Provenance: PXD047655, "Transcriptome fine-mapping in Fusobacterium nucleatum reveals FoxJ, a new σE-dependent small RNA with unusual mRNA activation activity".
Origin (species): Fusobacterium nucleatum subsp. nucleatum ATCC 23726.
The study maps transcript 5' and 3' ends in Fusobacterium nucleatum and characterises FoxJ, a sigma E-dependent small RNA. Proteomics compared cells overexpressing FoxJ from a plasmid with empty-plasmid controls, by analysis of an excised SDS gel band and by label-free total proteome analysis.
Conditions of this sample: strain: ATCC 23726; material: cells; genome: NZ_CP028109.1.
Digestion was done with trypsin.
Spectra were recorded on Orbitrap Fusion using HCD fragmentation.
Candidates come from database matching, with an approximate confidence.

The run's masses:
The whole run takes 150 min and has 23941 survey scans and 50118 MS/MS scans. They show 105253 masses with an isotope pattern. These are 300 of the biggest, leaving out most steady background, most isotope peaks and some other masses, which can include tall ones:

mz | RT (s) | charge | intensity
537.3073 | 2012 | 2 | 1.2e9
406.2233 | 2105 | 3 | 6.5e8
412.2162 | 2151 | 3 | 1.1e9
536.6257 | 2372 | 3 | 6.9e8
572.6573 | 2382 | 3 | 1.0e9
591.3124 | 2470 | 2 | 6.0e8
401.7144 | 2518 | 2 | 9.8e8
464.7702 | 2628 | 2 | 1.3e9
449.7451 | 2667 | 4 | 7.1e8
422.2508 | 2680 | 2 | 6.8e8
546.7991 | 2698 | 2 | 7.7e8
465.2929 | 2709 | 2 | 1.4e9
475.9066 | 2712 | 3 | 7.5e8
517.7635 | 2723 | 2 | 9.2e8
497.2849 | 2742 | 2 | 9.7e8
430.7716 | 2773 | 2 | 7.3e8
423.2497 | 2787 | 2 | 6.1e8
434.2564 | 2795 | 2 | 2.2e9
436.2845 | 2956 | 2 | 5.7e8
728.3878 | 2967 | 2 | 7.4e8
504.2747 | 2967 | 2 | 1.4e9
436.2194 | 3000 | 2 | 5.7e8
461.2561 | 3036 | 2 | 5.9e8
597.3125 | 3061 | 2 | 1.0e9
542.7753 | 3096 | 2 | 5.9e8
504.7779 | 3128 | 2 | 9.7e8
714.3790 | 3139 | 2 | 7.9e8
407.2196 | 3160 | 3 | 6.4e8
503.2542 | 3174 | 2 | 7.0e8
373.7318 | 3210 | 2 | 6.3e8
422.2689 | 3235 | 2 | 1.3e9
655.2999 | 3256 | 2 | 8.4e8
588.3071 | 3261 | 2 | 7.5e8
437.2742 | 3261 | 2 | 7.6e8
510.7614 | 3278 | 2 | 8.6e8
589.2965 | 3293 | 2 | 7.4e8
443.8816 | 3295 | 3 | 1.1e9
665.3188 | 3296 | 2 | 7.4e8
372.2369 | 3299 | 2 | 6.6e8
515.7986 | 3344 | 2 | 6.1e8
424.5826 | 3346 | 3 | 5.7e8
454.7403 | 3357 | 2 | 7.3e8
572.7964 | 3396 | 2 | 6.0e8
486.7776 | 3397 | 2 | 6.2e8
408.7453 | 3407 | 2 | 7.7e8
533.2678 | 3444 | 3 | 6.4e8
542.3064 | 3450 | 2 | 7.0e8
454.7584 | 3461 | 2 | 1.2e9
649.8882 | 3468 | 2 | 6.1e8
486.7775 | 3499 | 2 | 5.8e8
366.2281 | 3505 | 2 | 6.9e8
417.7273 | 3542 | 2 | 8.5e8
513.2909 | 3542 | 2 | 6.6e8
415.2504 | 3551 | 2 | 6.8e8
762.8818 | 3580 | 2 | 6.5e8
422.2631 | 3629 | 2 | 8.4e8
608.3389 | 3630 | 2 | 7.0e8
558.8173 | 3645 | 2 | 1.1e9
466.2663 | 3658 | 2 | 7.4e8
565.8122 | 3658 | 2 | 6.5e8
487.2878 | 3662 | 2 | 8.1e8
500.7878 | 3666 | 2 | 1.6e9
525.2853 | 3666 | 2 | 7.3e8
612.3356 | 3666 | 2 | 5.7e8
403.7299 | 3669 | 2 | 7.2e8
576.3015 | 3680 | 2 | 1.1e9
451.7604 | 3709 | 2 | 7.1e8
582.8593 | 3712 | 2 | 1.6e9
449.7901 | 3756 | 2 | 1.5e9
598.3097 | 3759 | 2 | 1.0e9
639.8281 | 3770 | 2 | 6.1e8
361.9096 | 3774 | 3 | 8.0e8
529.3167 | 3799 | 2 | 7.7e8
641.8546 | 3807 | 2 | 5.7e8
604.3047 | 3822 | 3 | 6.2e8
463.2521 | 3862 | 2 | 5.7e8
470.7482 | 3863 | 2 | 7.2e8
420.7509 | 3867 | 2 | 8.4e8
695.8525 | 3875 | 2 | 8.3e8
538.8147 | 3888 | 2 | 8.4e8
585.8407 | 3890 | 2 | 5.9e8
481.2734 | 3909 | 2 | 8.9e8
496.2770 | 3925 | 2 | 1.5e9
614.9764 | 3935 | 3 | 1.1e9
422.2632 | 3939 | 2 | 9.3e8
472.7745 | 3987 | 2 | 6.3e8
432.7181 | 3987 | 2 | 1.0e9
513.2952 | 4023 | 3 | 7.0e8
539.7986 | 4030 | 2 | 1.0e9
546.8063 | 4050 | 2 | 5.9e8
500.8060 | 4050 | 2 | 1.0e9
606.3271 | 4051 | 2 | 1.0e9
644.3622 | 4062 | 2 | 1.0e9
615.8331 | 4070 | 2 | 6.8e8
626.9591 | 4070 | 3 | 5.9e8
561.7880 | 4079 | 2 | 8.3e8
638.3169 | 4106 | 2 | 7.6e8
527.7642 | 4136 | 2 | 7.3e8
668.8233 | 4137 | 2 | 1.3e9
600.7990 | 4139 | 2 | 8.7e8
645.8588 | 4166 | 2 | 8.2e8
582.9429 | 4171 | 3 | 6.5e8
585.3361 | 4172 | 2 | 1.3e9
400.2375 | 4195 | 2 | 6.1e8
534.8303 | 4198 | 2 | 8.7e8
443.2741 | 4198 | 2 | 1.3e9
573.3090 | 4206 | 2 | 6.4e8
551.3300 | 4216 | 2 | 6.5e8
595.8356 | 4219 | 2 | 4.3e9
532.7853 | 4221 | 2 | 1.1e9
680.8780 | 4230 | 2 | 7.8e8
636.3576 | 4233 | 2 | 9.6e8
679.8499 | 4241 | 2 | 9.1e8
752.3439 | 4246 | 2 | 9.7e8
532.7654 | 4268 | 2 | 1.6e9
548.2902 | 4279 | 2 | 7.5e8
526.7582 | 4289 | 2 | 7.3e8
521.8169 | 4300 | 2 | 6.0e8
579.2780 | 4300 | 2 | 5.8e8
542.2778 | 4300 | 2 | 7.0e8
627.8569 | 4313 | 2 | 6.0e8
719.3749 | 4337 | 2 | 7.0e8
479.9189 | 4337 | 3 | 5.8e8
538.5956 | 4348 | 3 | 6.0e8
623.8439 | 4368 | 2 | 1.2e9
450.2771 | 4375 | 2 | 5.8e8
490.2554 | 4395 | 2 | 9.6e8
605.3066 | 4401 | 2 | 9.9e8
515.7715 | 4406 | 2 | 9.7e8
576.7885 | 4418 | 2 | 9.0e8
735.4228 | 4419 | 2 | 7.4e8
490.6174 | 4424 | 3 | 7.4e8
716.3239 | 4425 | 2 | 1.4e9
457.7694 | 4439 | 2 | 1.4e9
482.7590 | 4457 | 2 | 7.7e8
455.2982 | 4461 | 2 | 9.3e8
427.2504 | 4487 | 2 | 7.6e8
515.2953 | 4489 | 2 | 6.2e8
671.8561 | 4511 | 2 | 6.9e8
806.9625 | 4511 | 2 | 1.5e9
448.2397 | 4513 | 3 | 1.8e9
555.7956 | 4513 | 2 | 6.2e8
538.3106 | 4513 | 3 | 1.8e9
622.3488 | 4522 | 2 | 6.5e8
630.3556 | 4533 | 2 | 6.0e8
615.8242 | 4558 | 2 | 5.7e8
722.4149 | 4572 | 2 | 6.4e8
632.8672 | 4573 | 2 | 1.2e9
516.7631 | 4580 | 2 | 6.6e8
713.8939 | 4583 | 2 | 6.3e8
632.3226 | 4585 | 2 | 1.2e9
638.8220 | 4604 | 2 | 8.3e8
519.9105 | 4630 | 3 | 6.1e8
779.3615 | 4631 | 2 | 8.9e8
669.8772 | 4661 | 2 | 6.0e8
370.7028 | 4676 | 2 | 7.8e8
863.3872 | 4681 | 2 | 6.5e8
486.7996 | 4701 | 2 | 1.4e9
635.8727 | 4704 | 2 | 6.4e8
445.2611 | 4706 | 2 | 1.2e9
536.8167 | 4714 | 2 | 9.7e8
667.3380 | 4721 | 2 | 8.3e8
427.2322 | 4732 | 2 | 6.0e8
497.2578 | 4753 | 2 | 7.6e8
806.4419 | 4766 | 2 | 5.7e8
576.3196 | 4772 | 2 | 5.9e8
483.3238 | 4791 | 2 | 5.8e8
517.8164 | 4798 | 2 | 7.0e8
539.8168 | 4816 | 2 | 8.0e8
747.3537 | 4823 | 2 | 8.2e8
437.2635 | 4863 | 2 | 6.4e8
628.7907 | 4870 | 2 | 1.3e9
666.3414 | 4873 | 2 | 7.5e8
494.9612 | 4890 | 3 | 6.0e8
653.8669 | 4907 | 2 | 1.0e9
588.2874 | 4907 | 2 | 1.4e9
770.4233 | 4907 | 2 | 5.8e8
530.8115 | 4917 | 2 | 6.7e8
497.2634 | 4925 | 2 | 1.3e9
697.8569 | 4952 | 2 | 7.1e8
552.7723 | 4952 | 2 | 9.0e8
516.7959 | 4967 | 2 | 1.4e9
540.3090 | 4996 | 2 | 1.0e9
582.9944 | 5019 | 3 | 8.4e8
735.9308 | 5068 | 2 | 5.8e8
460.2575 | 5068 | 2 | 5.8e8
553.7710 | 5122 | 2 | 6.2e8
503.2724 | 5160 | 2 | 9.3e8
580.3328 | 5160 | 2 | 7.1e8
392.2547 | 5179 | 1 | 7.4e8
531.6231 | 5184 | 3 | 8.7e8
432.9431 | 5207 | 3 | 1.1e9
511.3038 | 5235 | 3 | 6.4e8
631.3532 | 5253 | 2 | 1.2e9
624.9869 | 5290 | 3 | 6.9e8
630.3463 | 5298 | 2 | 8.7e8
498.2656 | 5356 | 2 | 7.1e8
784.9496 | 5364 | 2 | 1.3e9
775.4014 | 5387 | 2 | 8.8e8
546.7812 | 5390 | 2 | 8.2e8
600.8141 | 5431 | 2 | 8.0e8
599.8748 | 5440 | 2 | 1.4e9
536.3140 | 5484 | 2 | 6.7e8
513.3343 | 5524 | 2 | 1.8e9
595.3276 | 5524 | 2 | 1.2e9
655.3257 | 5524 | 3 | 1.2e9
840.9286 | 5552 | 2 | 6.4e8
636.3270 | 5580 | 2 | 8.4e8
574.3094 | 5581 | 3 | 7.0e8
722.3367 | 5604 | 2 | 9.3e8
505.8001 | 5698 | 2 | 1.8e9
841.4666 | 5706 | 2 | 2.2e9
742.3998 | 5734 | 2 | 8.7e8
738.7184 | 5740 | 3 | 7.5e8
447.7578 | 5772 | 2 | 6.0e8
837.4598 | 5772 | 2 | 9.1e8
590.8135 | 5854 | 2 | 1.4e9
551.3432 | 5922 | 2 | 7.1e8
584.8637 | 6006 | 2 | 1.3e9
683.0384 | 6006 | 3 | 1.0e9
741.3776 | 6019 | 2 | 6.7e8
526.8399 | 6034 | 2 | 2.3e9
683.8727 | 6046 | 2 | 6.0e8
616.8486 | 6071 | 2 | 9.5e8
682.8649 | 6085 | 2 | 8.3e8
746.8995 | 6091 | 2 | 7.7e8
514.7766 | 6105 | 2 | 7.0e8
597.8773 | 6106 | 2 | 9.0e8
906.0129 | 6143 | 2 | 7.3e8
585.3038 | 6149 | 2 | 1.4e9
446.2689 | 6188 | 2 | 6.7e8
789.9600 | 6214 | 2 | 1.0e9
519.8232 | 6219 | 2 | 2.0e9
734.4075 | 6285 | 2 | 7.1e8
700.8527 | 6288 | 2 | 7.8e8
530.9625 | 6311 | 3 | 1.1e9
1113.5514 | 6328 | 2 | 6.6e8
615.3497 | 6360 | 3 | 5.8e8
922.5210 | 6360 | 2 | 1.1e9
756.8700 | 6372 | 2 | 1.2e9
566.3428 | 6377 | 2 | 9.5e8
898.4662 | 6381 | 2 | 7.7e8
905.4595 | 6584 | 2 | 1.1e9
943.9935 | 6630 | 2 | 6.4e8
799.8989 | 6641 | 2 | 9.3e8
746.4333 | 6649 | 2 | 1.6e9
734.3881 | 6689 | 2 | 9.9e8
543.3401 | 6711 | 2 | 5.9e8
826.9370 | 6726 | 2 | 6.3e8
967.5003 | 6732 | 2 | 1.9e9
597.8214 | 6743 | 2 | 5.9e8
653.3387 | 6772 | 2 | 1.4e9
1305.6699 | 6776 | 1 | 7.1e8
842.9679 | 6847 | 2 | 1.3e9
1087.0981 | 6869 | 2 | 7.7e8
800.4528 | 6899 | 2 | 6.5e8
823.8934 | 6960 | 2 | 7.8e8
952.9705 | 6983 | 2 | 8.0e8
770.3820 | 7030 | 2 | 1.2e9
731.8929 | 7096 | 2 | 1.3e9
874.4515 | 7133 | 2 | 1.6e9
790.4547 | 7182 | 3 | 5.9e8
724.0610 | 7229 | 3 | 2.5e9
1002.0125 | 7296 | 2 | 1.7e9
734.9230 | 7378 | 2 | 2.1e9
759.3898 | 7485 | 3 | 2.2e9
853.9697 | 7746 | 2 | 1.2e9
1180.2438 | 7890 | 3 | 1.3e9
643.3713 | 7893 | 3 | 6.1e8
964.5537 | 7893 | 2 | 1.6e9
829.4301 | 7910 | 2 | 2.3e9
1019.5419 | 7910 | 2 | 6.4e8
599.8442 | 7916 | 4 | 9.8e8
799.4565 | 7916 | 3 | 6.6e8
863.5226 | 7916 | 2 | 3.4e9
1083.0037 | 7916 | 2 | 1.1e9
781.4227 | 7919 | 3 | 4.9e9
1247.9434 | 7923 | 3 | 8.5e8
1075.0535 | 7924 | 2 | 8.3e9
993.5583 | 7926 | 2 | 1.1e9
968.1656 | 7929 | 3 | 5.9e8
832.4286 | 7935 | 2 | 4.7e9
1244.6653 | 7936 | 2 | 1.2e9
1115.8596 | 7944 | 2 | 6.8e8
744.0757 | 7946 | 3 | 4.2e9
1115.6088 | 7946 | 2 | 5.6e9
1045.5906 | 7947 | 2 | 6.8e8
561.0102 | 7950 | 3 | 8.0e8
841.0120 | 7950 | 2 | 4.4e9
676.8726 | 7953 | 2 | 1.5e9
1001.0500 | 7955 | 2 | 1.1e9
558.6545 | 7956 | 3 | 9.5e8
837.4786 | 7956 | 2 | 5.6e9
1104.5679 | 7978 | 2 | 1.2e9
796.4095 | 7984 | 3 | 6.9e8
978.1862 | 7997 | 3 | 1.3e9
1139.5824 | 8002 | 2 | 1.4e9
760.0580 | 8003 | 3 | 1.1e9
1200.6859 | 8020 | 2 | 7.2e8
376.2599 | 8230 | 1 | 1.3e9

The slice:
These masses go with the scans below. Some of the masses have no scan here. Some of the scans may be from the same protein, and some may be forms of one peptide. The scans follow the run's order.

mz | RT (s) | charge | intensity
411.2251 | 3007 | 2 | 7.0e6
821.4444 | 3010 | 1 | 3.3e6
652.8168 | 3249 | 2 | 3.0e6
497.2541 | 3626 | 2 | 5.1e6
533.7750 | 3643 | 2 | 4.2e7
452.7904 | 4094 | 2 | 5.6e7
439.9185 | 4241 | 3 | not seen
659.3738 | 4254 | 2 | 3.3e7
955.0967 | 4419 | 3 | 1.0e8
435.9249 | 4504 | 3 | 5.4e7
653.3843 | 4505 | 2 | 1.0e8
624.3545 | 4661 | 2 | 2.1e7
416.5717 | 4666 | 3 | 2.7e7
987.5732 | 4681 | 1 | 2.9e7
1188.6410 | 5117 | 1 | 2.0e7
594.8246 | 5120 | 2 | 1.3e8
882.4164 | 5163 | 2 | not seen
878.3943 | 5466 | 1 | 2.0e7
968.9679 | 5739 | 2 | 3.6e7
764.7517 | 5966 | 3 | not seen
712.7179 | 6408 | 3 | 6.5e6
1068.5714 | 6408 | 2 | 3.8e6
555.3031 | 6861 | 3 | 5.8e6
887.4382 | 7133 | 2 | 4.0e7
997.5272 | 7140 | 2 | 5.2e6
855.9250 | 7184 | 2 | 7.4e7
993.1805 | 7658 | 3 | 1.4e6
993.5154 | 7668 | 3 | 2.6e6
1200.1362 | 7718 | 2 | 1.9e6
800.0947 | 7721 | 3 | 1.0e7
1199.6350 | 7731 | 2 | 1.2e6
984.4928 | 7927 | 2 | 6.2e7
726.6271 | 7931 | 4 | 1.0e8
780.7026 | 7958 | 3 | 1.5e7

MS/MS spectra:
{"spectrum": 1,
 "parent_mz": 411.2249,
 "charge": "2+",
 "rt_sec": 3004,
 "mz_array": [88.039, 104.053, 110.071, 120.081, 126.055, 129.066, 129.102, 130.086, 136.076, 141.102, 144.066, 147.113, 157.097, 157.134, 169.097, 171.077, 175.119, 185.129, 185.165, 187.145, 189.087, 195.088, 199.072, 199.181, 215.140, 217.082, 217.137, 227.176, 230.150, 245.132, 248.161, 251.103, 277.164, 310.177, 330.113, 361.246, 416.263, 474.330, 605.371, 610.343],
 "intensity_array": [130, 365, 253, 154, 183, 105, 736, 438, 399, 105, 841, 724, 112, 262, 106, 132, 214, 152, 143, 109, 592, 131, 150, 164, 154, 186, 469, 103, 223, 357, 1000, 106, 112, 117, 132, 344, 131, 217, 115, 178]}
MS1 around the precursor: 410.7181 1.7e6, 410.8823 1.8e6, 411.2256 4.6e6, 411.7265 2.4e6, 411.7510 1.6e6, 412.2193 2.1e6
Matched peaks: 147.113 [y1], 248.161 [y2], 361.246 [y3], 474.330 [y4], 605.371 [y5], 217.082 [b2], 129.102 [y1-H2O], 130.086 [y1-NH3], 230.150 [y2-H2O], 199.072 [b2-H2O], 330.113 [b3-H2O], 88.039 [a1], 189.087 [a2], 187.145 [int IT-CO], 199.181 [int II-CO], 215.140 [int IT], 217.137 [int MI-CO], 227.176 [int II], 245.132 [int MI], 104.053 [imm M]
Call: DTMIITK, 95%
From: DNA polymerase III, beta subunit (dnaN, D5RFT5)

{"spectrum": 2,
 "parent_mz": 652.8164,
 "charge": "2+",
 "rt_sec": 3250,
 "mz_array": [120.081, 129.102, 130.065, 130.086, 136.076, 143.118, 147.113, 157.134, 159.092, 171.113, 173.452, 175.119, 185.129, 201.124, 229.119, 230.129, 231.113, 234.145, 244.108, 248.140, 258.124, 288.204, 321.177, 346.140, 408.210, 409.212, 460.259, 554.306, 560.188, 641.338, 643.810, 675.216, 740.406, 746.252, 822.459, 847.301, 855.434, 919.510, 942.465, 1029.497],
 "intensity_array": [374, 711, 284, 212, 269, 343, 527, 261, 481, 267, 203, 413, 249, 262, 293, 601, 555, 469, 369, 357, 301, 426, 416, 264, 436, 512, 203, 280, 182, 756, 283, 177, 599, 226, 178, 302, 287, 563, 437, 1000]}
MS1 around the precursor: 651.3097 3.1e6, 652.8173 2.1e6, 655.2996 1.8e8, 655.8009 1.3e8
Matched peaks: 175.119 [y1], 288.204 [y2], 554.306 [y4], 641.338 [y5], 740.406 [y6], 855.434 [y7], 942.465 [y8], 1029.497 [y9], 258.124 [b2-H2O], 346.140 [b3-NH3], 248.140 [a2], 643.810 [precursor-H2O++], 120.081 [imm F]
Call: QFSSDVSHELR, 99%
From: histidine kinase (HMPREF0397_0230, D5RAJ5)

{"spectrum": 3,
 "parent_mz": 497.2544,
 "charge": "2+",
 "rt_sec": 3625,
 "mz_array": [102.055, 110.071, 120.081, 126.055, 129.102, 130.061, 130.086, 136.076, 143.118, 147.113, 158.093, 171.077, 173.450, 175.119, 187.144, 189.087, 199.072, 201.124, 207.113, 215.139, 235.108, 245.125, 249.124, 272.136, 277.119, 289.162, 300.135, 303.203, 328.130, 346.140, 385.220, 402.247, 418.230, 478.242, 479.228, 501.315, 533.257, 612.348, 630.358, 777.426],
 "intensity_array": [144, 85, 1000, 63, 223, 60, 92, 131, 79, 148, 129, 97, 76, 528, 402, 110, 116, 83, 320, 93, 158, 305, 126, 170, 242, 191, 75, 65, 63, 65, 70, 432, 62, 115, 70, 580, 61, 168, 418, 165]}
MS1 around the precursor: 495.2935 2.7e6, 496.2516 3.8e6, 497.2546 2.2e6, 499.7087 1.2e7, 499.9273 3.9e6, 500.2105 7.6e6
Matched peaks: 175.119 [y1], 289.162 [y2], 402.247 [y3], 501.315 [y4], 630.358 [y5], 777.426 [y6], 158.093 [y1-NH3], 272.136 [y2-NH3], 385.220 [y3-NH3], 612.348 [y5-H2O], 199.072 [b2-H2O], 346.140 [b3-H2O], 102.055 [a1], 189.087 [a2], 207.113 [int SF-CO], 235.108 [int SF], 249.124 [int FE-CO], 277.119 [int FE], 120.081 [imm F]
Call: ESFEVINR, 99%
From: histidine kinase (HMPREF0397_0230, D5RAJ5)

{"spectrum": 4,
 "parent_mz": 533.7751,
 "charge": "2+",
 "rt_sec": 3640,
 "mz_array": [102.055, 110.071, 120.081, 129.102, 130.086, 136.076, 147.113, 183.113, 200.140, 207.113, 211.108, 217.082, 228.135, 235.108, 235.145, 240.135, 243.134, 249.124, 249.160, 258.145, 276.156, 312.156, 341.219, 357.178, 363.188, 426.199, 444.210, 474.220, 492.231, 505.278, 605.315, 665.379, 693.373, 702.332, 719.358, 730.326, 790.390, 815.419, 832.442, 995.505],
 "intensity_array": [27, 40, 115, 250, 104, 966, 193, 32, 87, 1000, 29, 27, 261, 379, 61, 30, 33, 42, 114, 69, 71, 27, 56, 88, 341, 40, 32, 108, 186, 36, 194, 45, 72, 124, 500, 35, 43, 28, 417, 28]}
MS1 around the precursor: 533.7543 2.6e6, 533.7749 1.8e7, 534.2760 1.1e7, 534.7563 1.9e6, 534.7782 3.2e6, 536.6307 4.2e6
Matched peaks: 147.113 [y1], 276.156 [y2], 363.188 [y3], 492.231 [y4], 605.315 [y5], 719.358 [y6], 832.442 [y7], 995.505 [y8], 235.108 [b2], 129.102 [y1-H2O], 130.086 [y1-NH3], 258.145 [y2-H2O], 474.220 [y4-H2O], 702.332 [y6-NH3], 815.419 [y7-NH3], 207.113 [a2], 200.140 [int IN-CO], 217.082 [int ES], 228.135 [int IN], 243.134 [int LE], 341.219 [int INL], 357.178 [int NLE], 444.210 [int NLES], 102.055 [imm E], 136.076 [imm Y]
Call: AYINLESEK, 99%
From: Molybdate ABC transporter substrate-binding protein (HMPREF0397_0574, D5RBI9)

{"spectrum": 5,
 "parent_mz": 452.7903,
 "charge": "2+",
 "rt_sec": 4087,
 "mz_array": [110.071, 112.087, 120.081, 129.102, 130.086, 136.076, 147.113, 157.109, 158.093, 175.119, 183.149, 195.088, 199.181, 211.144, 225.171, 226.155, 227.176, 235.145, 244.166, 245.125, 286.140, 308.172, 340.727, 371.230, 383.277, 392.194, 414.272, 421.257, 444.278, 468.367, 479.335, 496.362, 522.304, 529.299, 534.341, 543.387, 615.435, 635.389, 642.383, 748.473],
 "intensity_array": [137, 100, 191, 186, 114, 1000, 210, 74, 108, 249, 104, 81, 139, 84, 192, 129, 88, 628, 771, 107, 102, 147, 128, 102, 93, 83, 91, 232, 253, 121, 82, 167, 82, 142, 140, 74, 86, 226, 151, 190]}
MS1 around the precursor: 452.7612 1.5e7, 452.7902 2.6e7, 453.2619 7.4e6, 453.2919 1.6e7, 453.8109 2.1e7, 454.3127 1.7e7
Matched peaks: 175.119 [y1], 522.304 [y4], 635.389 [y5], 748.473 [y6], 383.277 [b3], 496.362 [b4], 157.109 [y1-H2O], 158.093 [y1-NH3], 245.125 [y2-NH3], 392.194 [y3-NH3], 479.335 [b4-NH3], 468.367 [a4], 444.278 [precursor-NH3++], 112.087 [imm R-NH3], 120.081 [imm F]
Call: RILIFSR, 99%
From: DNA polymerase III, beta subunit (dnaN, D5RFT5)

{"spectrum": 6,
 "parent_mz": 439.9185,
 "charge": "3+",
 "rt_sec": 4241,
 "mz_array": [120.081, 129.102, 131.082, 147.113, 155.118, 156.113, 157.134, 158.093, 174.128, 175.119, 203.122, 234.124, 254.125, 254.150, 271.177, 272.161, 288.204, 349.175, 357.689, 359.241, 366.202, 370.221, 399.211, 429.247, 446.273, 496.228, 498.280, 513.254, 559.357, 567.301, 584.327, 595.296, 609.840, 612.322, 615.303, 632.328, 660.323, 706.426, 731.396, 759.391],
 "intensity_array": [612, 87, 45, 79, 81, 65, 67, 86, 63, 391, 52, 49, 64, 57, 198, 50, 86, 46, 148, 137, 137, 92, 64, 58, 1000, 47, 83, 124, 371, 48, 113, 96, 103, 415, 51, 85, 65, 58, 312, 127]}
Matched peaks: 175.119 [y1], 288.204 [y2], 359.241 [y3], 446.273 [y4], 559.357 [y5], 706.426 [y6], 609.840 [y10++], 370.221 [b3], 498.280 [b4], 612.322 [b5], 759.391 [b6], 158.093 [y1-NH3], 271.177 [y2-NH3], 429.247 [y4-NH3], 595.296 [b5-NH3], 584.327 [a5], 731.396 [a6], 254.150 [int LSA-H2O], 272.161 [int LSA], 399.211 [int NRQ], 513.254 [int NRQN], 120.081 [imm F]
Call: VNRQNFLSAIR, 99%
From: DNA polymerase III, beta subunit (dnaN, D5RFT5)

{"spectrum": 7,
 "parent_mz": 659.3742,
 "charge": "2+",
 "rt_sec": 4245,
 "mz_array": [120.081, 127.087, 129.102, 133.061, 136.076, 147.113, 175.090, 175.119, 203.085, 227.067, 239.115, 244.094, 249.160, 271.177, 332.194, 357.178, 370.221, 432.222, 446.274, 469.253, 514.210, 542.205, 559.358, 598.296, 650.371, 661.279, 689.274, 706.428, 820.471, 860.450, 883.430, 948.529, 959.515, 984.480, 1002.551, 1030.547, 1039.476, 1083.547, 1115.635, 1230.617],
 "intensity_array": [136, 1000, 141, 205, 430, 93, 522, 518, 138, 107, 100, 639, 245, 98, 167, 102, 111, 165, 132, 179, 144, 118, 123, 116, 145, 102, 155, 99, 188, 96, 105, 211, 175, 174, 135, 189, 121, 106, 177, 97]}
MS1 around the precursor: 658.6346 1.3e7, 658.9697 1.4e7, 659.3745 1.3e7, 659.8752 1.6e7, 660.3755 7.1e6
The same neutral mass as scan 6, in a different charge state and at about the same time. The peaks in common include scan 6's b3, y1, y4, y5 and y6.
Matched peaks: 175.119 [y1], 446.274 [y4], 559.358 [y5], 706.428 [y6], 820.471 [y7], 948.529 [y8], 370.221 [b3], 959.515 [b8], 1030.547 [b9], 271.177 [y2-NH3], 1002.551 [a9], 650.371 [precursor-H2O++], 120.081 [imm F]
Call: VNRQNFLSAIR, 99%
From: DNA polymerase III, beta subunit (dnaN, D5RFT5)
Further peaks fit a co-eluting peptide: AMGMDTHFVTGLDEHGQK (3+), giving 147.113 [y1], 203.085 [b2], 332.194 [y3], 469.253 [y4], 598.296 [y5], 883.430 [y8], 984.480 [y9], 1083.547 [y10], 1230.617 [y11]

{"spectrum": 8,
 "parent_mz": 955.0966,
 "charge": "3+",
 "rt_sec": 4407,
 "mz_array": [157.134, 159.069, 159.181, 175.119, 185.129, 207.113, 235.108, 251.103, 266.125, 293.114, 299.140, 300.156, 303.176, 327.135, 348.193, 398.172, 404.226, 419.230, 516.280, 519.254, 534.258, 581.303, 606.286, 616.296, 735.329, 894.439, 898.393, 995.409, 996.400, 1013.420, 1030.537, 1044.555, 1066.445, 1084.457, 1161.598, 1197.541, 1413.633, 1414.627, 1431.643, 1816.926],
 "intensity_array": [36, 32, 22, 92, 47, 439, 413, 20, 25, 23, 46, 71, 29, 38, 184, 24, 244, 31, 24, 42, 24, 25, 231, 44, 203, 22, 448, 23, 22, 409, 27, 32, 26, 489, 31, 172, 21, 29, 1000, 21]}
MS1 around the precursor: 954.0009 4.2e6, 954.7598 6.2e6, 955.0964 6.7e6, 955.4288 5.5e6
Matched peaks: no ion series assigned
Call: unknown

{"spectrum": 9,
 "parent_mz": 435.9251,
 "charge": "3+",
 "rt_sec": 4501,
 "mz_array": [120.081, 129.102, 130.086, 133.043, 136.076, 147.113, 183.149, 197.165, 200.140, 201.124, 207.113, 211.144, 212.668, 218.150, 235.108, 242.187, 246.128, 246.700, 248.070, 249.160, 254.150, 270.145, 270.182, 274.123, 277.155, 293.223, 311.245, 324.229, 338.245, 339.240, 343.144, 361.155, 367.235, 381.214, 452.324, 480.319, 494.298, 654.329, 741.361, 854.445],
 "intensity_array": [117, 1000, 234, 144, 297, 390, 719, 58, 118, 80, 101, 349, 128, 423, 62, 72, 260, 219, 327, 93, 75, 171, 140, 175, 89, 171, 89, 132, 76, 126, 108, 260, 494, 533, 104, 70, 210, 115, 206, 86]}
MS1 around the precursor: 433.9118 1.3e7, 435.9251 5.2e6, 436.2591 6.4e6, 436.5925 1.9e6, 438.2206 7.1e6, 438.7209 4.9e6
Matched peaks: 147.113 [y1], 218.150 [y2], 381.214 [y3], 494.298 [y4], 654.329 [y5], 741.361 [y6], 854.445 [y7], 242.187 [b2], 339.240 [b3], 452.324 [b4], 129.102 [y1-H2O], 130.086 [y1-NH3], 200.140 [y2-H2O], 201.124 [y2-NH3], 311.245 [a3], 324.229 [int PIL], 343.144 [int LSC(cam)-H2O], 361.155 [int LSC(cam)], 133.043 [imm C(cam)], 136.076 [imm Y]
Call: IKPILSC(cam)IYAK, 99%
From: DNA polymerase III, beta subunit (dnaN, D5RFT5)

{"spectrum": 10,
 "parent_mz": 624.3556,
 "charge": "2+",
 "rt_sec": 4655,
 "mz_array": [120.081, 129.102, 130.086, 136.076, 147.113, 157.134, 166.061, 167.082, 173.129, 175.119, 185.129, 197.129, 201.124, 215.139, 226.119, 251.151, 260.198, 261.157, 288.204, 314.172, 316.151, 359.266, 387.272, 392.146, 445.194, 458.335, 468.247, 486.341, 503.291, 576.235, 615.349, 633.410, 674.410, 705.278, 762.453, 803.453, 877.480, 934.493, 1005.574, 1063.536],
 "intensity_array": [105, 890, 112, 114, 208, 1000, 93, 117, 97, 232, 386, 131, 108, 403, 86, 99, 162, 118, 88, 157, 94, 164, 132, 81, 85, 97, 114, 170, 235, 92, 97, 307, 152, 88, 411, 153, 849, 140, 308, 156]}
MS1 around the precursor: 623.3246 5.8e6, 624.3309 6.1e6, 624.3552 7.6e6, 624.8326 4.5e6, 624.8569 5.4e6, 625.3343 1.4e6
Matched peaks: 175.119 [y1], 288.204 [y2], 387.272 [y3], 486.341 [y4], 633.410 [y5], 762.453 [y6], 877.480 [y7], 1005.574 [y8], 503.291 [y8++], 468.247 [b4-H2O], 215.139 [a2], 615.349 [precursor-H2O++], 392.146 [int DEF], 120.081 [imm F]
Call: EIKDEFVVLR, 99%
From: DNA polymerase III, beta subunit (dnaN, D5RFT5)

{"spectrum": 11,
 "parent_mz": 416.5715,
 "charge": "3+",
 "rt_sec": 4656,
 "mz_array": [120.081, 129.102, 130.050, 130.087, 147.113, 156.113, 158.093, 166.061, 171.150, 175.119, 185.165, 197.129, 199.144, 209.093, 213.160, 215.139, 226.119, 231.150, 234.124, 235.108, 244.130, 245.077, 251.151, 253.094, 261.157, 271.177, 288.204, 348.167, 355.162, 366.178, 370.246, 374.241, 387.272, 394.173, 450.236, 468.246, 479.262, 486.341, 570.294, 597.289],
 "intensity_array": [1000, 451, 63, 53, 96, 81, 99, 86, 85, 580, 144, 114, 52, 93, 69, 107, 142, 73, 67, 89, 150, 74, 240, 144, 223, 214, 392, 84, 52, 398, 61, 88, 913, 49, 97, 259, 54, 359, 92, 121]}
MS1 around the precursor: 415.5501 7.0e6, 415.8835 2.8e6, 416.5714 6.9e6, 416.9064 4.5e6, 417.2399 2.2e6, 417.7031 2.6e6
Same neutral mass as scan 10, in a different charge state and at about the same time. Shared peaks include scan 10's y1, y2, y3 and y4.
Matched peaks: 175.119 [y1], 288.204 [y2], 387.272 [y3], 486.341 [y4], 158.093 [y1-NH3], 271.177 [y2-NH3], 370.246 [y3-NH3], 468.246 [b4-H2O], 597.289 [b5-H2O], 215.139 [a2], 171.150 [int VV-CO], 185.165 [int VL-CO], 199.144 [int VV], 213.160 [int VL], 244.130 [int KD], 245.077 [int DE], 120.081 [imm F]
Call: EIKDEFVVLR, 90%
From: DNA polymerase III, beta subunit (dnaN, D5RFT5)

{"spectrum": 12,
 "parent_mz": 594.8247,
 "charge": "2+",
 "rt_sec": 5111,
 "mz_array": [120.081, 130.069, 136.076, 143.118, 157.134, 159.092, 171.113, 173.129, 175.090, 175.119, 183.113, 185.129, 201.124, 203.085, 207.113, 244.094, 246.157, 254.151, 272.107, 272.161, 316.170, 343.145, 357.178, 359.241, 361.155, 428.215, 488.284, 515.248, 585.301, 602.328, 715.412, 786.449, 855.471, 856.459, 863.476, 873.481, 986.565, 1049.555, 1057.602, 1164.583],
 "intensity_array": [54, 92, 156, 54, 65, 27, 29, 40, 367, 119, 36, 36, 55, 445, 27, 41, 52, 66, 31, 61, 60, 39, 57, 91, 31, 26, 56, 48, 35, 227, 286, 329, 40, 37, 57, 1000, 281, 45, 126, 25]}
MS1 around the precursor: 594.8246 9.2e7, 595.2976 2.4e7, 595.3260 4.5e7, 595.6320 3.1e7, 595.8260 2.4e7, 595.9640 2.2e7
Matched peaks: 175.119 [y1], 246.157 [y2], 359.241 [y3], 488.284 [y4], 602.328 [y5], 715.412 [y6], 786.449 [y7], 873.481 [y8], 986.565 [y9], 1057.602 [y10], 203.085 [b2], 316.170 [b3], 585.301 [y5-NH3], 855.471 [y8-H2O], 856.459 [y8-NH3], 175.090 [a2], 157.134 [int AI-CO], 173.129 [int IS-CO], 183.113 [int IS-H2O], 185.129 [int AI], 201.124 [int IS], 244.094 [int NE], 254.151 [int AIS-H2O], 272.161 [int AIS], 357.178 [int LNE], 428.215 [int ALNE]
Call: MAISALNEIAR, 99%
From: DNA polymerase III, beta subunit (dnaN, D5RFT5)

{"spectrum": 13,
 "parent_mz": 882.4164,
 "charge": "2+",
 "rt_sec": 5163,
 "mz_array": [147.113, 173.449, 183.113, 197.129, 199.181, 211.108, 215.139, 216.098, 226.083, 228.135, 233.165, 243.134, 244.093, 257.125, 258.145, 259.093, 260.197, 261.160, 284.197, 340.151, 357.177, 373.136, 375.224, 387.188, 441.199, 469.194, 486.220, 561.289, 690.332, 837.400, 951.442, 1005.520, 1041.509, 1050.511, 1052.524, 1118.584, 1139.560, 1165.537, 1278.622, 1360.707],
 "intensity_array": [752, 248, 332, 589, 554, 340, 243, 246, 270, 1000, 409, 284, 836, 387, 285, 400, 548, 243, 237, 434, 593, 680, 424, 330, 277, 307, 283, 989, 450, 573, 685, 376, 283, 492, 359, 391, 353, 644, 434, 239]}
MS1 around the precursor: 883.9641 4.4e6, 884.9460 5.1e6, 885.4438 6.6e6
Matched peaks: 147.113 [y1], 260.197 [y2], 375.224 [y3], 561.289 [y5], 690.332 [y6], 837.400 [y7], 951.442 [y8], 1050.511 [y9], 1165.537 [y10], 1278.622 [y11], 228.135 [b2], 357.177 [b3], 486.220 [b4], 211.108 [b2-NH3], 340.151 [b3-NH3], 469.194 [b4-NH3], 215.139 [int EL-CO], 216.098 [int NE-CO], 226.083 [int NE-H2O], 243.134 [int EL], 244.093 [int NE], 259.093 [int EE], 373.136 [int NEE]
Call: INEELDVNFEGEDLK, 90%
From: DNA polymerase III, beta subunit (dnaN, D5RFT5)

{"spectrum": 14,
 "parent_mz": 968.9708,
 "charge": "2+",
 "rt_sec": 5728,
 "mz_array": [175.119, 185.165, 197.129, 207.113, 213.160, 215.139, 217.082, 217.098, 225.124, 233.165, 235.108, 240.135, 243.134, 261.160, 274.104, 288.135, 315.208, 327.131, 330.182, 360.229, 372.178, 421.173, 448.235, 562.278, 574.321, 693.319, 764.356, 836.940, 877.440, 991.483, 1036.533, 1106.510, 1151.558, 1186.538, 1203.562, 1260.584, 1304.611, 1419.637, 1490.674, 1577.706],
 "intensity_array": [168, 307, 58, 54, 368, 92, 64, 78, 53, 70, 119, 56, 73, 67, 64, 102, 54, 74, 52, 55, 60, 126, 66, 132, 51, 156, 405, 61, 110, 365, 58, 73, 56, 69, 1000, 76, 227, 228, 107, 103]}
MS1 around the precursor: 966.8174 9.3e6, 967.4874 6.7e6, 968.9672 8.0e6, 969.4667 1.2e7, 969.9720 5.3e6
Matched peaks: 175.119 [y1], 448.235 [y3], 562.278 [y4], 693.319 [y5], 764.356 [y6], 877.440 [y7], 991.483 [y8], 1106.510 [y9], 1203.562 [y10], 1304.611 [y11], 1419.637 [y12], 1490.674 [y13], 1577.706 [y14], 213.160 [b2], 360.229 [b3], 1186.538 [y10-NH3], 185.165 [a2], 207.113 [int FS-CO], 217.082 [int DT], 217.098 [int FS-H2O], 233.165 [int LF-CO], 235.108 [int FS], 261.160 [int LF], 274.104 [int SAD], 327.131 [int PDN], 421.173 [int FSAD]
Call: VLFSADTPDNIAMNC(cam)IR, 99%
From: DNA polymerase III, beta subunit (dnaN, D5RFT5)

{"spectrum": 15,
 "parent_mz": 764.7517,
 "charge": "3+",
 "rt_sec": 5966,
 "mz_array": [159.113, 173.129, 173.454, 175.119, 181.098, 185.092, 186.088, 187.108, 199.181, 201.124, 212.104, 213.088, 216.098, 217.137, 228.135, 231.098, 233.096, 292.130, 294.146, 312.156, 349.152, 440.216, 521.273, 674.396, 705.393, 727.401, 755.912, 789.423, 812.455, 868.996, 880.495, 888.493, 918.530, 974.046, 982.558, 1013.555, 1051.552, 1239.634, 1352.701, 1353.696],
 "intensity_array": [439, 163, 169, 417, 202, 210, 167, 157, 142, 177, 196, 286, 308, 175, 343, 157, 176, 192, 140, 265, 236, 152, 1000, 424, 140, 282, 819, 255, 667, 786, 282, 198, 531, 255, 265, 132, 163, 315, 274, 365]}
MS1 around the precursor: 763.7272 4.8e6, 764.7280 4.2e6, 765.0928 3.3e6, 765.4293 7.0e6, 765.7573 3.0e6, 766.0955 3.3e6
Matched peaks: 521.273 [y4], 705.393 [y6], 888.493 [y8-NH3]
Call: RKIDNLSQMLTSSIAIPNYK, 60%
From: Molybdate ABC transporter substrate-binding protein (HMPREF0397_0574, D5RBI9), if the peptide is right
Further peaks fit a co-eluting peptide: SVYQGQYILSTYVDGSLNRK (3+), giving 187.108 [b2], 674.396 [y6], 789.423 [y7], 1051.552 [y9], 1239.634 [y11]

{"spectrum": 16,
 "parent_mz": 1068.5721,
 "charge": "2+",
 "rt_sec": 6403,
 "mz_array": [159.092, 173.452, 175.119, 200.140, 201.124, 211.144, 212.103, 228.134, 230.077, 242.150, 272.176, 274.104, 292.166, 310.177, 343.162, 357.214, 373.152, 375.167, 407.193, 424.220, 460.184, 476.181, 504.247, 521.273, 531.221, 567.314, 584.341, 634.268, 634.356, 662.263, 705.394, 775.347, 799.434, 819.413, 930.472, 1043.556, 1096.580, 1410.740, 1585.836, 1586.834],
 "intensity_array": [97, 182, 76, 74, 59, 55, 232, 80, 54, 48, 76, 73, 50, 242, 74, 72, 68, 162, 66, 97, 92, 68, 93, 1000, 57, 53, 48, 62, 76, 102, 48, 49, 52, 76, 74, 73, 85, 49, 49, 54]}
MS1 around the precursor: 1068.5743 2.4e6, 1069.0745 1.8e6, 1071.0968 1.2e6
Matched peaks: 310.177 [y2], 424.220 [y3], 521.273 [y4], 634.356 [y5], 705.394 [y6], 357.214 [b3], 584.341 [b5], 799.434 [b7], 930.472 [b8], 1043.556 [b9], 292.166 [y2-H2O], 407.193 [y3-NH3], 504.247 [y4-NH3], 567.314 [b5-NH3], 200.140 [int NL-CO], 201.124 [int LS], 211.144 [int IP], 212.103 [int PN], 228.134 [int NL], 230.077 [int DN], 343.162 [int IDN], 375.167 [int PNY]
Call: KIDNLSQMLTSSIAIPNYK, 99%
From: Molybdate ABC transporter substrate-binding protein (HMPREF0397_0574, D5RBI9)

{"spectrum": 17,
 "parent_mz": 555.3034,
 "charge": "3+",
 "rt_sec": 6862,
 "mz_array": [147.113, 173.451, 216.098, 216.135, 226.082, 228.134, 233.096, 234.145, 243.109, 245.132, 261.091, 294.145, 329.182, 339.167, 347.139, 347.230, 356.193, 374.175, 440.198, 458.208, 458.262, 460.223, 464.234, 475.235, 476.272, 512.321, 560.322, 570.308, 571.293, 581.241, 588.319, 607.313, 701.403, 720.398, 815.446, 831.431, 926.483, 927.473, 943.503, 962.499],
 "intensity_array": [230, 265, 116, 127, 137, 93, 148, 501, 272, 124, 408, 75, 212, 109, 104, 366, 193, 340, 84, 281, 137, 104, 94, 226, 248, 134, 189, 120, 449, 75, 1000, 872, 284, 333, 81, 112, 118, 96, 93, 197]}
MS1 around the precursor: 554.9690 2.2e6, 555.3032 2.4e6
Matched peaks: 147.113 [y1], 234.145 [y2], 347.230 [y3], 476.272 [y4], 607.313 [y5], 720.398 [y6], 962.499 [y8], 475.235 [b4], 588.319 [b5], 701.403 [b6], 815.446 [b7], 943.503 [b8], 216.135 [y2-H2O], 458.262 [y4-H2O], 831.431 [y7-NH3], 458.208 [b4-NH3], 570.308 [b5-H2O], 571.293 [b5-NH3], 926.483 [b8-NH3], 560.322 [a5], 216.098 [int TN], 228.134 [int NL], 233.096 [int MT], 243.109 [int NQ], 245.132 [int IM], 261.091 [int ME], 329.182 [int TNL], 347.139 [int MTN], 356.193 [int INQ], 374.175 [int IME], 460.223 [int MTNL]
Call: KMTNLINQIMELSK selected as M+1, 99%
From: histidine kinase (HMPREF0397_0230, D5RAJ5)

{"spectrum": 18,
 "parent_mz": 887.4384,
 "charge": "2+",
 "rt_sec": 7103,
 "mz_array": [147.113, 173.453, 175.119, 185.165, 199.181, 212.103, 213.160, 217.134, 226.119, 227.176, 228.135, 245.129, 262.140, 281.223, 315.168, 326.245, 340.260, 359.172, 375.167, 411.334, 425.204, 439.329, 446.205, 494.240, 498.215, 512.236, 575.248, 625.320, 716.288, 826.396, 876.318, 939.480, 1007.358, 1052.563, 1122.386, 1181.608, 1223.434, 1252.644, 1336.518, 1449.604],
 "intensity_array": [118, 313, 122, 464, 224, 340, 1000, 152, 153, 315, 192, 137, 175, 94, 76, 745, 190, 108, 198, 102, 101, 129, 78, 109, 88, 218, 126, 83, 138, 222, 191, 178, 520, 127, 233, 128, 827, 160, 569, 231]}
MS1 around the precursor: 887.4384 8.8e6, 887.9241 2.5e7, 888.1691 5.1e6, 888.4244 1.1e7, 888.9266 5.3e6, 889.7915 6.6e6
Matched peaks: 147.113 [y1], 262.140 [y2], 425.204 [y3], 512.236 [y4], 625.320 [y5], 826.396 [y7], 939.480 [y8], 1052.563 [y9], 1181.608 [y10], 1252.644 [y11], 245.129 [b2], 359.172 [b3], 217.134 [a2]
Call: FPNYAEILSNISYDK, 99%
From: DNA polymerase III, beta subunit (dnaN, D5RFT5)
Further peaks fit a co-eluting peptide: VLLLITDMC(cam)SMYC(cam)R (2+), giving 175.119 [y1], 213.160 [b2], 326.245 [b3], 439.329 [b4], 498.215 [y3], 716.288 [y5], 876.318 [y6], 1007.358 [y7], 1122.386 [y8], 1223.434 [y9], 1336.518 [y10], 1449.604 [y11]

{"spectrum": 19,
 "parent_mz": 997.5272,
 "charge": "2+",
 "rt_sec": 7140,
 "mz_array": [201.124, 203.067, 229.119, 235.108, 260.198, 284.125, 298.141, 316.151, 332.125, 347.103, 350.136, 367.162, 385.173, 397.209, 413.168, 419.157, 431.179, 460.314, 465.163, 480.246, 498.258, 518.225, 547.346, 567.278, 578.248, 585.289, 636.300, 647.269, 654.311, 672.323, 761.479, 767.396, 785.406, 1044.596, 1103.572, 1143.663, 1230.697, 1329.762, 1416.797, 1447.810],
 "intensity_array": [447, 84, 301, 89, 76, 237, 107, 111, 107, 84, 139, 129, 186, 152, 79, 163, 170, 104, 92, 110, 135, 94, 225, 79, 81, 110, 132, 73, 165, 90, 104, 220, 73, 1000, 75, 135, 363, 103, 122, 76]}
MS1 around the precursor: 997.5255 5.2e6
Matched peaks: 260.198 [y2], 460.314 [y4], 547.346 [y5], 761.479 [y7], 1044.596 [y10], 1143.663 [y11], 1230.697 [y12], 1329.762 [y13], 1416.797 [y14], 229.119 [b2], 316.151 [b3], 431.179 [b4], 578.248 [b5], 298.141 [b3-H2O], 413.168 [b4-H2O], 647.269 [b6-H2O], 201.124 [a2], 203.067 [int SD], 235.108 [int FS], 284.125 [int PAD], 332.125 [int SDF-H2O], 350.136 [int SDF], 385.173 [int PADT], 498.258 [int PADTI], 585.289 [int PADTIS]
Call: DISDFSVSVPADTISSIIK, 90%
From: DNA polymerase III, beta subunit (dnaN, D5RFT5)

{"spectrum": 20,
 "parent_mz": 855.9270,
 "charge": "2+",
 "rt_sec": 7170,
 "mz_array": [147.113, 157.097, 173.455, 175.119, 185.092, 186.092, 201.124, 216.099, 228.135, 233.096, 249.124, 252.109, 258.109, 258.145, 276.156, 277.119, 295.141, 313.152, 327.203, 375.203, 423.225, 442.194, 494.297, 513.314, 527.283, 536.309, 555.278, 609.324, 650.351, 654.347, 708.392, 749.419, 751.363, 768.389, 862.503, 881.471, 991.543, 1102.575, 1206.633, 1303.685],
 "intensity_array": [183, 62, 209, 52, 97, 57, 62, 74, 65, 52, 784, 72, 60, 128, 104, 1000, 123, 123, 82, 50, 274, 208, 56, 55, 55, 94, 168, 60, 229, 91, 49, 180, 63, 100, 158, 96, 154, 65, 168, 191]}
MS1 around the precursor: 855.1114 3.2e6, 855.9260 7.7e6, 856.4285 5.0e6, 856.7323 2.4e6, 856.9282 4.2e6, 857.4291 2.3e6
Matched peaks: 147.113 [y1], 276.156 [y2], 423.225 [y3], 536.309 [y4], 650.351 [y5], 749.419 [y6], 862.503 [y7], 991.543 [y8], 1206.633 [y10], 1303.685 [y11], 277.119 [b2], 258.145 [y2-H2O], 1102.575 [y9-NH3], 249.124 [a2], 157.097 [int PS-CO], 185.092 [int PS], 216.099 [int SQ], 228.135 [int NI], 258.109 [int QE], 295.141 [int PSQ-H2O], 313.152 [int PSQ], 327.203 [int LVN], 375.203 [int NIF], 442.194 [int PSQE], 555.278 [int PSQEL], 654.347 [int PSQELV]
Call: FEMPSQELVNIFEK, 99%
From: DNA polymerase III, beta subunit (dnaN, D5RFT5)

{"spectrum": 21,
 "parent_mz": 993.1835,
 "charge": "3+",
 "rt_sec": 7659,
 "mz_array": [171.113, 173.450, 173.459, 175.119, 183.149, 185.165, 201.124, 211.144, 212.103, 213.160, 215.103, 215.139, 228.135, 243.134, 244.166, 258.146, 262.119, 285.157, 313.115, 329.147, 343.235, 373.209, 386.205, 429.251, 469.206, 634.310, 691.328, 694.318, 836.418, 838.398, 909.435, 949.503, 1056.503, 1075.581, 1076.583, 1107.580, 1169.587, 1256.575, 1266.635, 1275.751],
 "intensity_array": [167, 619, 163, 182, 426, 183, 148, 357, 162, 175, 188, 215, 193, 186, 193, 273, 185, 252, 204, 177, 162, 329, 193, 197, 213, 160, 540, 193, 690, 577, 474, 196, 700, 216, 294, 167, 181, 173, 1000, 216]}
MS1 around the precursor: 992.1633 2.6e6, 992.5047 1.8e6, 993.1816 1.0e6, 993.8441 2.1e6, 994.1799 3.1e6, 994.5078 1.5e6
Matched peaks: 244.166 [y2], 1275.751 [y11], 171.113 [b2], 285.157 [b3], 1256.575 [b12]
Call: IGNFMN(deam)GEVHGVPTFTPFSVIFNVKPK, 35%
From: Phosphatidylglycerol--prolipoprotein diacylglyceryl transferase (lgt, Q8R6A3), if the peptide is right

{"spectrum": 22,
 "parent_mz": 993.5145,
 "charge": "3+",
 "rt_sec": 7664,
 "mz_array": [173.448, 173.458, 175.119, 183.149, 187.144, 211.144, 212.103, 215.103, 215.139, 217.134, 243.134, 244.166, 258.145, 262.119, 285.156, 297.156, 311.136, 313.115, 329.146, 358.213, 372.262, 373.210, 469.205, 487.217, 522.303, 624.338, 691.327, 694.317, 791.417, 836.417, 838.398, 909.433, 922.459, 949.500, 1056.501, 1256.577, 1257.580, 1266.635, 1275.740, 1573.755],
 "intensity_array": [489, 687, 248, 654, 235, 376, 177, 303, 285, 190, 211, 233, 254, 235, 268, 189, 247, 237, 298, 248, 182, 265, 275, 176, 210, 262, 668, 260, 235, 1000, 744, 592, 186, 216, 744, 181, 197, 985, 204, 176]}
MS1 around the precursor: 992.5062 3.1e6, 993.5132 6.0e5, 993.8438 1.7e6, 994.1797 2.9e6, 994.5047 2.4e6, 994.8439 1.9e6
Matched peaks: 244.166 [y2], 372.262 [y3], 1275.740 [y11], 285.156 [b3], 1256.577 [b12], 358.213 [y6-NH3++], 1257.580 [b12 13C]
Call: IGNFMN(deam)GEVHGVPTFTPFSVIFNVKPK selected as M+1, 60%
From: Phosphatidylglycerol--prolipoprotein diacylglyceryl transferase (lgt, Q8R6A3), if the peptide is right

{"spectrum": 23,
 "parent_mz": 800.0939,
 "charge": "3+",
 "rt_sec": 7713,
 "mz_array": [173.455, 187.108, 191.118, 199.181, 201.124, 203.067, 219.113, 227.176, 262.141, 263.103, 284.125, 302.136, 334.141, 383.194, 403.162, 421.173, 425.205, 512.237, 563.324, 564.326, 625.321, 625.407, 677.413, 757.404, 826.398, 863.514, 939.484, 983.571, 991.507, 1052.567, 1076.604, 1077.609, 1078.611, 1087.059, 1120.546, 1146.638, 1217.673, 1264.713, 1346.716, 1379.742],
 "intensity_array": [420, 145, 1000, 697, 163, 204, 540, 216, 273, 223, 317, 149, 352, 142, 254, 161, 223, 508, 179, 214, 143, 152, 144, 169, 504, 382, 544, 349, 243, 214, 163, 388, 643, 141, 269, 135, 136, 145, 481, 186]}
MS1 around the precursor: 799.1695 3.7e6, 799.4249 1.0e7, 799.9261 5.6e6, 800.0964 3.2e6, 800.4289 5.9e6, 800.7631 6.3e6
Against scan 18, the neutral mass is about 624.40 Da heavier. The peaks in common include that scan's y2, y3, y4, y5, y7, y8 and y9. Moved by the same mass: that scan's b3 to 983.571 (b8 here).
Matched peaks: 262.141 [y2], 425.205 [y3], 512.237 [y4], 625.321 [y5], 826.398 [y7], 939.484 [y8], 1052.567 [y9], 227.176 [b2], 625.407 [b5], 983.571 [b8], 1146.638 [b9], 1217.673 [b10], 1346.716 [b11], 199.181 [a2]
Call: LIELRFPNYAEILSNISYDK, 99%
From: DNA polymerase III, beta subunit (dnaN, D5RFT5)

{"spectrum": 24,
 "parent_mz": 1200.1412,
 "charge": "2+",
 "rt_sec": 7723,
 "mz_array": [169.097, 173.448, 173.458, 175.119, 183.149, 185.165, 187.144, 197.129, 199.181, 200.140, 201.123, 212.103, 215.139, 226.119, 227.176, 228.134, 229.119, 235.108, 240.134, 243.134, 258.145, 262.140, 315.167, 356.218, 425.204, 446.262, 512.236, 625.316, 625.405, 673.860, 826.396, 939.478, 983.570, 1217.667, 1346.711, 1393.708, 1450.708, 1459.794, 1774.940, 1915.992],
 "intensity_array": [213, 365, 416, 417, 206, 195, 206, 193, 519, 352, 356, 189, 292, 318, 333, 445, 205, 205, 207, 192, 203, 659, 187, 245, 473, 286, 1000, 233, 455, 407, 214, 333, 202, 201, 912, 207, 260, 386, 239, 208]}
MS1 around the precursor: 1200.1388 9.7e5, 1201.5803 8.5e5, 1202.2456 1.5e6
Matched peaks: 262.140 [y2], 425.204 [y3], 512.236 [y4], 625.316 [y5], 826.396 [y7], 939.478 [y8], 227.176 [b2], 356.218 [b3], 625.405 [b5], 983.570 [b8], 1217.667 [b10], 1346.711 [b11], 673.860 [b11++], 1459.794 [b12], 199.181 [a2], 200.140 [int NI-CO], 201.123 [int LS], 212.103 [int PN], 215.139 [int IE-CO], 228.134 [int NI], 235.108 [int YA], 243.134 [int IE], 315.167 [int LSN]
Call: LIELRFPNYAEILSNISYDK selected as M+1, 99%
From: DNA polymerase III, beta subunit (dnaN, D5RFT5)

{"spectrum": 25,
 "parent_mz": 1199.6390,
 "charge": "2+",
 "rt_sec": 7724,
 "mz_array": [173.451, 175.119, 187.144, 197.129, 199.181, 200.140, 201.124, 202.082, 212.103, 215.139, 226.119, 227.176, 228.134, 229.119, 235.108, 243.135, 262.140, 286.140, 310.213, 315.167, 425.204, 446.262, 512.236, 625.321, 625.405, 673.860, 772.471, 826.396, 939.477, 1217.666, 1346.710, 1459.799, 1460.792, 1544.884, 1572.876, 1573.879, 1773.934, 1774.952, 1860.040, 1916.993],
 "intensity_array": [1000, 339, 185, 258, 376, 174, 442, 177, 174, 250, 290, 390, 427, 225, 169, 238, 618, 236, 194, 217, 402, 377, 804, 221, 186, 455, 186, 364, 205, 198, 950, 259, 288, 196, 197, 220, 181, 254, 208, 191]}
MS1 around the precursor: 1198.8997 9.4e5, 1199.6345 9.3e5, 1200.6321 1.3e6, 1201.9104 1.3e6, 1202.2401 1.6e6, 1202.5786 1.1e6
Same neutral mass as scan 23, in a different charge state and at about the same time. The peaks in common include scan 23's b10, b11, y2, y3, y4, y5, y7 and y8.
Matched peaks: 262.140 [y2], 425.204 [y3], 512.236 [y4], 625.321 [y5], 826.396 [y7], 939.477 [y8], 227.176 [b2], 625.405 [b5], 772.471 [b6], 1217.666 [b10], 1346.710 [b11], 673.860 [b11++], 1459.799 [b12], 1572.876 [b13], 199.181 [a2], 1544.884 [a13], 200.140 [int NI-CO], 201.124 [int LS], 202.082 [int SN], 212.103 [int PN], 215.139 [int IE-CO], 228.134 [int NI], 235.108 [int YA], 243.135 [int IE], 315.167 [int LSN], 1460.792 [b12 13C], 1573.879 [b13 13C]
Call: LIELRFPNYAEILSNISYDK, 99%
From: DNA polymerase III, beta subunit (dnaN, D5RFT5)

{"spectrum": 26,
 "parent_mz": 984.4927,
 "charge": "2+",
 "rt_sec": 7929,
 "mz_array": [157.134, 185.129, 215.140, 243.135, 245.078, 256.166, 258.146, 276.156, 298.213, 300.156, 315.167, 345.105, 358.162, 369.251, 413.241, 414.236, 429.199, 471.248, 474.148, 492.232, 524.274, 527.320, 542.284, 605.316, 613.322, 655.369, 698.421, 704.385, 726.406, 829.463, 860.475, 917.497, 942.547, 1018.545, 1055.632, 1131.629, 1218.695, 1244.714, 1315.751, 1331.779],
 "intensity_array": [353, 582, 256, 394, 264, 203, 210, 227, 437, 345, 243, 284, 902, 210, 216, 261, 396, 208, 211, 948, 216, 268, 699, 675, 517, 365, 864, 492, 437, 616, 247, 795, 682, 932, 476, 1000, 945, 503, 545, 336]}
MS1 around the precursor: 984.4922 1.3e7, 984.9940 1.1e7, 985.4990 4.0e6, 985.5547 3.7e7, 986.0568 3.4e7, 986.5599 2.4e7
Matched peaks: 698.421 [y6], 829.463 [y7], 942.547 [y8], 1055.632 [y9], 1218.695 [y10], 1331.779 [y11], 345.105 [b3], 474.148 [b4], 298.213 [int LAL]
Call: DNDEYIYILMPLALRE, 99%
From: DNA polymerase III, beta subunit (dnaN, D5RFT5)

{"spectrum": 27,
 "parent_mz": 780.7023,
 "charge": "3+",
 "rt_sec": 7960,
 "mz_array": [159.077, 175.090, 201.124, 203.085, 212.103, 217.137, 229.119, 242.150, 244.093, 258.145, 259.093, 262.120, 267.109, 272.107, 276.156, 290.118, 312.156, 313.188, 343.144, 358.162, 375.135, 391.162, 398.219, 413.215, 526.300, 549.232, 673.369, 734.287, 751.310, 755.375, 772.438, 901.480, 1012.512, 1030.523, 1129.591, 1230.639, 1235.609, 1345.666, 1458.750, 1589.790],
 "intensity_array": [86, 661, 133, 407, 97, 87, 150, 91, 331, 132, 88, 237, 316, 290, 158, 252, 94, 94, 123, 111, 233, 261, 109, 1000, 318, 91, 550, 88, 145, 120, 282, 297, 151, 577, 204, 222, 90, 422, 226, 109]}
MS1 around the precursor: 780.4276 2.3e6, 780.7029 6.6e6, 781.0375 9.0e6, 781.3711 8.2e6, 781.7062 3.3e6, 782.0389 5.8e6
Matched peaks: 276.156 [y2], 413.215 [y3], 526.300 [y4], 673.369 [y5], 772.438 [y6], 901.480 [y7], 1030.523 [y8], 1129.591 [y9], 1230.639 [y10], 1345.666 [y11], 1458.750 [y12], 1589.790 [y13], 203.085 [b2], 290.118 [b3], 751.310 [b7], 258.145 [y2-H2O], 1012.512 [y8-H2O], 272.107 [b3-H2O], 343.144 [b4-H2O], 734.287 [b7-NH3], 175.090 [a2], 262.120 [a3], 159.077 [int AS], 201.124 [int TV], 229.119 [int LD], 244.093 [int NE], 259.093 [int EE], 267.109 [int HE], 358.162 [int VEE], 375.135 [int NEM], 391.162 [int FNE], 398.219 [int FIH]
Call: MASAFNEMLDTVEEVFIHEK, 99%
From: histidine kinase (HMPREF0397_0230, D5RAJ5)

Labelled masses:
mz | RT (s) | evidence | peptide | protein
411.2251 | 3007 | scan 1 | DTMIITK | dnaN
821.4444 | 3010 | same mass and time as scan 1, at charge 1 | DTMIITK | dnaN
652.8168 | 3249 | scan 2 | QFSSDVSHELR | histidine kinase (D5RAJ5)
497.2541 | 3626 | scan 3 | ESFEVINR | histidine kinase (D5RAJ5)
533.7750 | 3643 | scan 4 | AYINLESEK | Molybdate ABC transporter substrate-binding protein (D5RBI9)
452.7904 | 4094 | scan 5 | RILIFSR | dnaN
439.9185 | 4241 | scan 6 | VNRQNFLSAIR | dnaN
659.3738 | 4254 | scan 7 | VNRQNFLSAIR | dnaN
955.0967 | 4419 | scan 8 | no label | -
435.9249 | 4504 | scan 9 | IKPILSC(cam)IYAK | dnaN
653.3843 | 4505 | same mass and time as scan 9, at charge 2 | IKPILSC(cam)IYAK | dnaN
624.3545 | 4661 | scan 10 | EIKDEFVVLR | dnaN
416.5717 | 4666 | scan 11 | EIKDEFVVLR | dnaN
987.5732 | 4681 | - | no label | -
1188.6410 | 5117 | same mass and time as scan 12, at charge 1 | MAISALNEIAR | dnaN
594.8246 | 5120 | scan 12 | MAISALNEIAR | dnaN
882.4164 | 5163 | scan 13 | INEELDVNFEGEDLK | dnaN
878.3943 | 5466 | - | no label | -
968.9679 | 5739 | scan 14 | VLFSADTPDNIAMNC(cam)IR | dnaN
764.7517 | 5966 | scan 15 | RKIDNLSQMLTSSIAIPNYK (uncertain) | Molybdate ABC transporter substrate-binding protein (D5RBI9), if the peptide is right
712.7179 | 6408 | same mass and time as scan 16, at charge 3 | KIDNLSQMLTSSIAIPNYK | Molybdate ABC transporter substrate-binding protein (D5RBI9)
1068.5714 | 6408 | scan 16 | KIDNLSQMLTSSIAIPNYK | Molybdate ABC transporter substrate-binding protein (D5RBI9)
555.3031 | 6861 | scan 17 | KMTNLINQIMELSK selected as M+1 | histidine kinase (D5RAJ5)
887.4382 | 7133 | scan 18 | FPNYAEILSNISYDK | dnaN
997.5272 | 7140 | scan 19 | DISDFSVSVPADTISSIIK | dnaN
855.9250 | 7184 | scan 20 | FEMPSQELVNIFEK | dnaN
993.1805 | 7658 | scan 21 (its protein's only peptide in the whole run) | IGNFMN(deam)GEVHGVPTFTPFSVIFNVKPK (only a guess) | lgt, if the peptide is right (rests on one peptide)
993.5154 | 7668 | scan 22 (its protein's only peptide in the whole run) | IGNFMN(deam)GEVHGVPTFTPFSVIFNVKPK selected as M+1 (uncertain) | lgt, if the peptide is right (rests on one peptide)
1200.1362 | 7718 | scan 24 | LIELRFPNYAEILSNISYDK selected as M+1 | dnaN
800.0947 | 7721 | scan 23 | LIELRFPNYAEILSNISYDK | dnaN
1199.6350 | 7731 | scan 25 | LIELRFPNYAEILSNISYDK | dnaN
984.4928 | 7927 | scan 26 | DNDEYIYILMPLALRE | dnaN
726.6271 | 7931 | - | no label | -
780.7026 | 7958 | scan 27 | MASAFNEMLDTVEEVFIHEK | histidine kinase (D5RAJ5)

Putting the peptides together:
- Scans 1, 5, 6, 7, 9, 10, 11, 12, 13, 14, 18, 19, 20, 23, 24, 25 and 26: 13 peptides of DNA polymerase III, beta subunit (dnaN, D5RFT5). These scans cover residues 5-15, 26-36, 81-90, 132-162, 190-208, 233-259, 274-280, 303-328 and 366-381 of its 381 residues.
- Scans 2, 3, 17 and 27: 4 peptides of histidine kinase (HMPREF0397_0230, D5RAJ5). These scans cover residues 209-239, 264-271 and 275-288 of its 445 residues.
- Scans 4 and 16: 2 peptides of Molybdate ABC transporter substrate-binding protein (HMPREF0397_0574, D5RBI9). These scans cover residues 106-124 and 201-209 of its 243 residues. Scan 15 may belong here too.